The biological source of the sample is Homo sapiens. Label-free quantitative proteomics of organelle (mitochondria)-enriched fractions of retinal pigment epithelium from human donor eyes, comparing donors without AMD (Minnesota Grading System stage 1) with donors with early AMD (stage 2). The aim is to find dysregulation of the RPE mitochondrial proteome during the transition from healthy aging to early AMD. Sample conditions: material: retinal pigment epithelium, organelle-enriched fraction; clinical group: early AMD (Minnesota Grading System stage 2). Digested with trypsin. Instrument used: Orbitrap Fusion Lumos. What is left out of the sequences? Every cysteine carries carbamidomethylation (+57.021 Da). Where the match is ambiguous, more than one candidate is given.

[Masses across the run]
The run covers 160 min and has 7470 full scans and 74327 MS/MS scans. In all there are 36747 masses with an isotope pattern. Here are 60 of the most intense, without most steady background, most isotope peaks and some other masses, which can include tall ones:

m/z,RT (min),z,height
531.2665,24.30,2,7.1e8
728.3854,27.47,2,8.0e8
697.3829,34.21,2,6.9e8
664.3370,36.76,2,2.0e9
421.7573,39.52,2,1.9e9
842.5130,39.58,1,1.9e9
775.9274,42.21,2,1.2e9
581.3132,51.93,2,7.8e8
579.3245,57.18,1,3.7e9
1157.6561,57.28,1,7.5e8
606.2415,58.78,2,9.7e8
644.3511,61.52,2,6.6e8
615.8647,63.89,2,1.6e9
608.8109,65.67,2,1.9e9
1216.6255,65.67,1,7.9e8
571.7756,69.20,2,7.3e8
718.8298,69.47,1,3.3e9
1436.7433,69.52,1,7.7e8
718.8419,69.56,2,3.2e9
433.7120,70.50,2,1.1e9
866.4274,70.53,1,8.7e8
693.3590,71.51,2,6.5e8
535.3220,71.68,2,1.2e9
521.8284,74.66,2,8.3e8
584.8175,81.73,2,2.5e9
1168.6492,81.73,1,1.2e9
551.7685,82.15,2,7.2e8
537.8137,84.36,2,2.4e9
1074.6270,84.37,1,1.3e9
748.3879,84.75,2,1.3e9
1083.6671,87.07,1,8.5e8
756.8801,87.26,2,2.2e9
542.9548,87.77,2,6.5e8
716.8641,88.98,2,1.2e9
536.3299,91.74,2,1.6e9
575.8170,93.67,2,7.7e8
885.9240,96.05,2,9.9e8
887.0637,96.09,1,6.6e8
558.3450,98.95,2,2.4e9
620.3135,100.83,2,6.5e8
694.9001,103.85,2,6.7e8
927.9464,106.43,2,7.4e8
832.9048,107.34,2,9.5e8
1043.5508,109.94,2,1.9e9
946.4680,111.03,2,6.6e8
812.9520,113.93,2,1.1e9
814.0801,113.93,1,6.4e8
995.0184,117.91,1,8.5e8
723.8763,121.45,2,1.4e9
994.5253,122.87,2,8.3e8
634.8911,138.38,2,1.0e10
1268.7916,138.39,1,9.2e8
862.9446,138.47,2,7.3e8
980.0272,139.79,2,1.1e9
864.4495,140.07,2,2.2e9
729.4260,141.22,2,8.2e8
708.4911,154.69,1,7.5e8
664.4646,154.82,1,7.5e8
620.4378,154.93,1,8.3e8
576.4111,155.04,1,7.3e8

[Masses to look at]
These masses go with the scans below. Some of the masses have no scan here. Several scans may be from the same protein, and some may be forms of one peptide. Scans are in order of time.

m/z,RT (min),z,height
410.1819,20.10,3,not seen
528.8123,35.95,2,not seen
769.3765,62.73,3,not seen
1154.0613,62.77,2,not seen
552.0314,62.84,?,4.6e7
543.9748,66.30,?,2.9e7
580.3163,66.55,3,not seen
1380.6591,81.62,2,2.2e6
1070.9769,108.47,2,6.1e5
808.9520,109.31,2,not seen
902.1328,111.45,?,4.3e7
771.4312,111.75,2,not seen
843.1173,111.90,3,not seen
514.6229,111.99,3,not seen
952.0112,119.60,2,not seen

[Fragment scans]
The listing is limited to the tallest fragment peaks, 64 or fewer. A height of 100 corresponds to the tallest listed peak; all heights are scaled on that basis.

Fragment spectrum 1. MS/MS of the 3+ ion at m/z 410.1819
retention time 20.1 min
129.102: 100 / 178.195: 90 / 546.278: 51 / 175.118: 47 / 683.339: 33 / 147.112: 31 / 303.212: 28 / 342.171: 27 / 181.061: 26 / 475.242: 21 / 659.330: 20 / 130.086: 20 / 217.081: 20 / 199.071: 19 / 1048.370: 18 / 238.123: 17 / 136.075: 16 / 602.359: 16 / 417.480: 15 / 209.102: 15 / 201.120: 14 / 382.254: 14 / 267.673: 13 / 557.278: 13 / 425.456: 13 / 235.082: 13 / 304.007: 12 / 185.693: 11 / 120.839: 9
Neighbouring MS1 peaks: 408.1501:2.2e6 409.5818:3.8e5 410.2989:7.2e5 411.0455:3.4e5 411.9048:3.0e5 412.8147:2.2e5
ID: EDDSVHAYHR
Reliability: probable
Marked peaks:
| m/z | ion |
|---|---|
| 136.075 | imm Y |
| 175.118 | y1 |
| 217.081 | a2 |
| 238.123 | y3++ |
| 342.171 | y5++ |
| 475.242 | y3 |
| 546.278 | y4 |
| 683.339 | y5 |

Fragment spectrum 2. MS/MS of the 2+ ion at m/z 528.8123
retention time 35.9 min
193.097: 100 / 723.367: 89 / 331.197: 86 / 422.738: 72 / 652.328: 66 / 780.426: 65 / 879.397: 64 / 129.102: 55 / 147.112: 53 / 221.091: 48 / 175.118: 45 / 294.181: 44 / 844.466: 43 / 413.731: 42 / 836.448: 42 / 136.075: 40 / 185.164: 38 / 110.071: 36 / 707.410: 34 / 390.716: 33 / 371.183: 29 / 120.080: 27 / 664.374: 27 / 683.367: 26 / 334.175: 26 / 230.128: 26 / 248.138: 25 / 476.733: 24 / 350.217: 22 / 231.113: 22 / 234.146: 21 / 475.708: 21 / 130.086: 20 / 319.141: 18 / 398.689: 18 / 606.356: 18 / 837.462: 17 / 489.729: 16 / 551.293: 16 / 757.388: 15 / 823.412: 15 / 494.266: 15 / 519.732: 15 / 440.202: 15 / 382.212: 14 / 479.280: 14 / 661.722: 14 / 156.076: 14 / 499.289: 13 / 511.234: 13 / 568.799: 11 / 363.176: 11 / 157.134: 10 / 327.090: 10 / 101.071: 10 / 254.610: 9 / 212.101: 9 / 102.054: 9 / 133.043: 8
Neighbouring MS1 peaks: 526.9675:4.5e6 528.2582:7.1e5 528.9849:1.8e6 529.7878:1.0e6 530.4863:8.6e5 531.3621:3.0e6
ID: VLHTNVVFK
Reliability: secure
Marked peaks:
| m/z | ion |
|---|---|
| 110.071 | imm H |
| 120.080 | imm F |
| 129.102 | y1-H2O |
| 130.086 | y1-NH3 |
| 147.112 | y1 |
| 185.164 | a2 |
| 294.181 | y2 |
| 350.217 | b3 |
| 413.731 | y7-H2O++ |
| 422.738 | y7++ |
| 479.280 | y8++ |
| 606.356 | y5 |
| 664.374 | b6 |
| 707.410 | y6 |
| 844.466 | y7 |
Probable co-eluting peptide: GYLASAYPSK (2+, m/z 528.77): b2 221.091, y2 234.146, y3 331.197, b3 334.175, y6 652.328, y7 723.367, y8 836.448

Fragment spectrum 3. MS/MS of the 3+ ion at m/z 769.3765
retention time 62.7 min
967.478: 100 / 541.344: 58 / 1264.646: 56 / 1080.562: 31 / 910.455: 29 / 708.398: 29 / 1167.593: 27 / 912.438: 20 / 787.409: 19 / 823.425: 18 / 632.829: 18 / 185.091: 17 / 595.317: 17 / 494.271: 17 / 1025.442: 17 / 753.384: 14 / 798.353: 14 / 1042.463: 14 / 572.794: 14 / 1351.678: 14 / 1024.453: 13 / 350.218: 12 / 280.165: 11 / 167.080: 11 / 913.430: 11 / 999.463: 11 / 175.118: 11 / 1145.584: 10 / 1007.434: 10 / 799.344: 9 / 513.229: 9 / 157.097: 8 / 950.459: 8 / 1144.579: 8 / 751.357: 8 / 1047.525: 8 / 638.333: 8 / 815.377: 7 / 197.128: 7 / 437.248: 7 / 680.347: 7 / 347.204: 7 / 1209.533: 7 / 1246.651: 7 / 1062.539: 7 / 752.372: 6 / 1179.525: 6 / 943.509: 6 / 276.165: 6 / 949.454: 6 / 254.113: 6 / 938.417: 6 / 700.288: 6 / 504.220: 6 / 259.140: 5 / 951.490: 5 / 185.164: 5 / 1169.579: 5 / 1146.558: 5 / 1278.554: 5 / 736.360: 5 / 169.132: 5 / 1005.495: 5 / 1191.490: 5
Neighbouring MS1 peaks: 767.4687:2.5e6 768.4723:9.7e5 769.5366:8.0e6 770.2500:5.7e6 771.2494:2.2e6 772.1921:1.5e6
ID: LVHSGSGCRSPSLGSDLTFATR via the M+1 peak
Reliability: probable
Marked peaks:
| m/z | ion |
|---|---|
| 157.097 | internal SP-CO |
| 167.080 | internal SP-H2O |
| 175.118 | y1 |
| 185.091 | internal SP |
| 185.164 | a2 |
| 259.140 | y2-NH3 |
| 276.165 | y2 |
| 347.204 | y3 |
| 350.218 | b3 |
| 437.248 | b4 |
| 494.271 | b5 |
| 595.317 | y5 |
| 632.829 | y12++ |
| 708.398 | y6 |
| 798.353 | b8 |
| 823.425 | y7 |
| 910.455 | y8 |
| 950.459 | y9-NH3 |
| 967.478 | y9 |
| 1024.453 | b10-NH3 |
| 1080.562 | y10 |
| 1167.593 | y11 |
| 1264.646 | y12 |
| 1351.678 | y13 |

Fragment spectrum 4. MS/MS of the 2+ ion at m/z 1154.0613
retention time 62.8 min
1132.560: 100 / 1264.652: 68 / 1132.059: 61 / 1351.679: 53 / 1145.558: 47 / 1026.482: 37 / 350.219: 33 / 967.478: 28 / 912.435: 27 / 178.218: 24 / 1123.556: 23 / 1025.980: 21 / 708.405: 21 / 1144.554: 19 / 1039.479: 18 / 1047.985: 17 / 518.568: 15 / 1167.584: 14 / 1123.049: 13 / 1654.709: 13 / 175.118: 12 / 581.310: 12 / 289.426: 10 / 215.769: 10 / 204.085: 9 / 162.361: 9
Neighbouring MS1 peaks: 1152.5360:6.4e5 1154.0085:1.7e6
ID: LVHSGSGCRSPSLGSDLTFATR via the M+2 peak
Reliability: probable
Marked peaks:
| m/z | ion |
|---|---|
| 175.118 | y1 |
| 350.219 | b3 |
| 581.310 | b6 |
| 708.405 | y6 |
| 967.478 | y9 |
| 1144.554 | p-NH3++ |
| 1167.584 | y11 |
| 1264.652 | y12 |
| 1351.679 | y13 |

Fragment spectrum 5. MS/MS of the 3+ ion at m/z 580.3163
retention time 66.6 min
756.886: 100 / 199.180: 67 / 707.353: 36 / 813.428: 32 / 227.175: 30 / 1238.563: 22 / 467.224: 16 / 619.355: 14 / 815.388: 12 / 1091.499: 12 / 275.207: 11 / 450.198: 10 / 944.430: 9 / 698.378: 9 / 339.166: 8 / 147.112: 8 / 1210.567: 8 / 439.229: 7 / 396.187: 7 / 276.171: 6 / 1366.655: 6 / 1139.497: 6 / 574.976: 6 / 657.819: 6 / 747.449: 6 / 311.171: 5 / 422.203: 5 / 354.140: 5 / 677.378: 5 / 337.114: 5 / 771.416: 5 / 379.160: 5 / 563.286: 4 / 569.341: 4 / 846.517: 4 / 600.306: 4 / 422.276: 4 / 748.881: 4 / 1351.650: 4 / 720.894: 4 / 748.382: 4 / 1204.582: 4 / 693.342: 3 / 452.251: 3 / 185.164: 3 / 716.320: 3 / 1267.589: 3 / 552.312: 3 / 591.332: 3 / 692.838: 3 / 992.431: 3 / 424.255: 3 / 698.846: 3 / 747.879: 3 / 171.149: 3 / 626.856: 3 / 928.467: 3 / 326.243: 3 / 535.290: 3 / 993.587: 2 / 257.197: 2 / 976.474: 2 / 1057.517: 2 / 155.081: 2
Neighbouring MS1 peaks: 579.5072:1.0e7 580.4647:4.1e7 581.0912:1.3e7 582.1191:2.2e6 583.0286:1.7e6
ID: LLVVDRETDEFFKK
Reliability: secure
Marked peaks:
| m/z | ion |
|---|---|
| 147.112 | y1 |
| 199.180 | a2 |
| 227.175 | b2 |
| 257.197 | y2-H2O |
| 275.207 | y2 |
| 276.171 | internal FK |
| 326.243 | b3 |
| 422.276 | y3 |
| 552.312 | y4-NH3 |
| 569.341 | y4 |
| 600.306 | y9++ |
| 657.819 | y10++ |
| 698.846 | y11-NH3++ |
| 707.353 | y11++ |
| 747.879 | y12-H2O++ |
| 748.382 | y12-H2O++ M+1 |
| 748.881 | y12-H2O++ M+2 |
| 756.886 | y12++ |

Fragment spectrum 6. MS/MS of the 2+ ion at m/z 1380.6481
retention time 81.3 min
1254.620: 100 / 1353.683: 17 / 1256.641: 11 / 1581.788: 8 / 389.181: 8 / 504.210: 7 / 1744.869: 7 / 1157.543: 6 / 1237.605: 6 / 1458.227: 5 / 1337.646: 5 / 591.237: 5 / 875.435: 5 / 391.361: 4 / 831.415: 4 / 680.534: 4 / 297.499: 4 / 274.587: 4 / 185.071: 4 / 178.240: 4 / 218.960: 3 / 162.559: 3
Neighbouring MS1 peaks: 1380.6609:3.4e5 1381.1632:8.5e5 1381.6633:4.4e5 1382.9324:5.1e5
ID: VYSPYQDYYEVVPPNAHEATYVR
Reliability: probable
Marked peaks:
| m/z | ion |
|---|---|
| 389.181 | internal PYQ |
| 504.210 | internal PYQD |
| 875.435 | y7 |
| 1157.543 | y19++ |
| 1237.605 | y11-NH3 |
| 1254.620 | y11 |
| 1353.683 | y12 |
| 1581.788 | y14 |
| 1744.869 | y15 |

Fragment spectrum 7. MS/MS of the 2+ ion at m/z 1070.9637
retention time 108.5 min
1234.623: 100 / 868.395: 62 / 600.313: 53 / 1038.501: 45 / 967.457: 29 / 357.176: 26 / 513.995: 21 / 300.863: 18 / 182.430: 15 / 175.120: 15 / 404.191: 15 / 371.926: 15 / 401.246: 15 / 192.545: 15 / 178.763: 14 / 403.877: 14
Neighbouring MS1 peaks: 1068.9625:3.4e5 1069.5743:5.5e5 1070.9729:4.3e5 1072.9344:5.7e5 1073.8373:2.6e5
ID: DLDSCNSDPVAVASCFVER
Reliability: probable
Marked peaks:
| m/z | ion |
|---|---|
| 175.120 | y1 |
| 868.395 | y7 |
| 967.457 | y8 |
| 1038.501 | y9 |
| 1234.623 | y11 |

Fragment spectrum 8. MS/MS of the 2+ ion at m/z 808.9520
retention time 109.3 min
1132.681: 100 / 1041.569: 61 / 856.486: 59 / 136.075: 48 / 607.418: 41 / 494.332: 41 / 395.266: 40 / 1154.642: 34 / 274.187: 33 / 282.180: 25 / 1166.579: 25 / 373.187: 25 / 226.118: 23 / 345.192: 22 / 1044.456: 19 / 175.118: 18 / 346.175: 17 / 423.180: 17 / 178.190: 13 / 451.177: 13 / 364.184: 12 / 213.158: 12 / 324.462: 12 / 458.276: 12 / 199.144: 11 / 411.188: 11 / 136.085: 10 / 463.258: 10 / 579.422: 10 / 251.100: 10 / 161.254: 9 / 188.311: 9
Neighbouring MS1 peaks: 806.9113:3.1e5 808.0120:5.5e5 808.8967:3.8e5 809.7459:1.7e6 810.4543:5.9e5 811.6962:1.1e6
ID: LSYVLGQPGLSLDVR
Reliability: probable
Marked peaks:
| m/z | ion |
|---|---|
| 136.075 | imm Y |
| 175.118 | y1 |
| 274.187 | y2 |
| 346.175 | b3-H2O |
| 364.184 | b3 |
| 463.258 | b4 |
| 856.486 | y8 |
| 1041.569 | y10 |
| 1154.642 | y11 |

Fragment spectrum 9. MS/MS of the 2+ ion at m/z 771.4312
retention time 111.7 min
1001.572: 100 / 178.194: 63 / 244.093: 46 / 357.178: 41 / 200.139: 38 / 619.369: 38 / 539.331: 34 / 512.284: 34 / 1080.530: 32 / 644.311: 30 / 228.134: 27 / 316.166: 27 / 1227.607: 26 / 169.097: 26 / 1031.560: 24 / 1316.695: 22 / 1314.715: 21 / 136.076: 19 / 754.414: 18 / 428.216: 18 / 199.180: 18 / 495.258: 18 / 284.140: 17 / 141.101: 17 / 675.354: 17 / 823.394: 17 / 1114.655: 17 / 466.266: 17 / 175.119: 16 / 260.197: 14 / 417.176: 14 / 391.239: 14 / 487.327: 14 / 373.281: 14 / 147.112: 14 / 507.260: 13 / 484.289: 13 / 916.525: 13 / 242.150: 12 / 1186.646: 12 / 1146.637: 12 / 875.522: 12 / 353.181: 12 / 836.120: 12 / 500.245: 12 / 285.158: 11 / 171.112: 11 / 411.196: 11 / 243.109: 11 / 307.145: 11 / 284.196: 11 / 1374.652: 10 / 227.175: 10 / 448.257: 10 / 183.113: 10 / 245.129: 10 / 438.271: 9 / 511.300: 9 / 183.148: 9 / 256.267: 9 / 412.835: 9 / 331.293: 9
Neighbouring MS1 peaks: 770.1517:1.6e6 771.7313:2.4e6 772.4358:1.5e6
ID: DQLALPWVPPHLR
Reliability: secure
Marked peaks:
| m/z | ion |
|---|---|
| 175.119 | y1 |
| 244.093 | b2 |
| 357.178 | b3 |
| 428.216 | b4 |
| 619.369 | y5 |
| 1001.572 | y8 |
| 1114.655 | y9 |

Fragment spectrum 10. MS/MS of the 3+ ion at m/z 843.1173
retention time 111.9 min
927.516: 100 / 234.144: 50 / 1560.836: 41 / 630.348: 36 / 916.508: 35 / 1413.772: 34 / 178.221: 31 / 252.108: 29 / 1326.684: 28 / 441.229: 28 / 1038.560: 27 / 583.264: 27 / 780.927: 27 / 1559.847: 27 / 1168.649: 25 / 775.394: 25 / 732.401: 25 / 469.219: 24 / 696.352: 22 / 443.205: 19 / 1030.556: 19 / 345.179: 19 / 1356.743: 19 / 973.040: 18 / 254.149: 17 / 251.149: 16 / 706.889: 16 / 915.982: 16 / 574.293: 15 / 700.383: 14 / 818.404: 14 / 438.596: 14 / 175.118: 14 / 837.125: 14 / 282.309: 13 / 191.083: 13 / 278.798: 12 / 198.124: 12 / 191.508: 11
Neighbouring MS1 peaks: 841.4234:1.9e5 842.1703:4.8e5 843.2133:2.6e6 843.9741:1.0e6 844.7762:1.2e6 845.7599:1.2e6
ID: not identified

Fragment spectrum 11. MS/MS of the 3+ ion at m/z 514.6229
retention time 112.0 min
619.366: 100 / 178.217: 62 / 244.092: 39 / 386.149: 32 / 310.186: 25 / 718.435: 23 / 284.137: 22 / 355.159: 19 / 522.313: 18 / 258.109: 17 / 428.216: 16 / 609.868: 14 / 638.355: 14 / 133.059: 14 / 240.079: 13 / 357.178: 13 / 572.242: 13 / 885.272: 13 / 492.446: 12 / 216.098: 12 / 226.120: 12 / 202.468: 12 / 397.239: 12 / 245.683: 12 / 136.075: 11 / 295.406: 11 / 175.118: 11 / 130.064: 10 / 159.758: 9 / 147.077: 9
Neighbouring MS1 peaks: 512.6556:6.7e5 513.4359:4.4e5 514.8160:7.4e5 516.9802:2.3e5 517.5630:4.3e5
The same neutral mass as scan 9, in a different charge state and at about the same time. Recurring here: scan 9's b2, b3, b4, y1 and y5.
ID: DQLALPWVPPHLR
Reliability: secure
Marked peaks:
| m/z | ion |
|---|---|
| 175.118 | y1 |
| 216.098 | a2 |
| 244.092 | b2 |
| 284.137 | internal PW |
| 310.186 | y5++ |
| 357.178 | b3 |
| 428.216 | b4 |
| 522.313 | y4 |
| 619.366 | y5 |
| 638.355 | b6 |
| 718.435 | y6 |

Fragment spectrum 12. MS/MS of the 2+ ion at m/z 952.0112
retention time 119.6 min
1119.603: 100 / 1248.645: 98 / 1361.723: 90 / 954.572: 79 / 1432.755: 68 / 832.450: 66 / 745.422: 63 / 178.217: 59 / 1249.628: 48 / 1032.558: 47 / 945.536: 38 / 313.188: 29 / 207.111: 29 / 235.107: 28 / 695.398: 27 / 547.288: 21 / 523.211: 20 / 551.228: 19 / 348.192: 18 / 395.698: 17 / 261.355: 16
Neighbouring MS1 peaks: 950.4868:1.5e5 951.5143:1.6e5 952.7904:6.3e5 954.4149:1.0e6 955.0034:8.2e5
ID: AAAVGTANKSTVEGIQ[Deamidated]ASVK
Reliability: favoured
Marked peaks:
| m/z | ion |
|---|---|
| 313.188 | b4 |
| 832.450 | y8 |
| 1032.558 | y10 |
| 1119.603 | y11 |
| 1361.723 | y13 |
| 1432.755 | y14 |

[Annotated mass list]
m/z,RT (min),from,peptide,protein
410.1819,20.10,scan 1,EDDSVHAYHR,ENDOG
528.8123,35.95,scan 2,VLHTNVVFK,NOTCH1
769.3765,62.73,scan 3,LVHSGSGCRSPSLGSDLTFATR via the M+1 peak,SNTB2
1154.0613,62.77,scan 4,LVHSGSGCRSPSLGSDLTFATR via the M+2 peak,SNTB2
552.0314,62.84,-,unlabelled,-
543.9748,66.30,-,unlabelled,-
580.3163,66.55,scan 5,LLVVDRETDEFFKK,NHERF1
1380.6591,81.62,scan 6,VYSPYQDYYEVVPPNAHEATYVR,PLEKHB1
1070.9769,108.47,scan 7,DLDSCNSDPVAVASCFVER,PLEKHG3
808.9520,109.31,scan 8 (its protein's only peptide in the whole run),LSYVLGQPGLSLDVR,ASPG (rests on one peptide)
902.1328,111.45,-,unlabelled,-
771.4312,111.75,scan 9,DQLALPWVPPHLR,CCDC22
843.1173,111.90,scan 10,unlabelled,-
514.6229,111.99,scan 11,DQLALPWVPPHLR,CCDC22
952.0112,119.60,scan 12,AAAVGTANKSTVEGIQ[Deamidated]ASVK (uncertain),"VCL, if the peptide is right"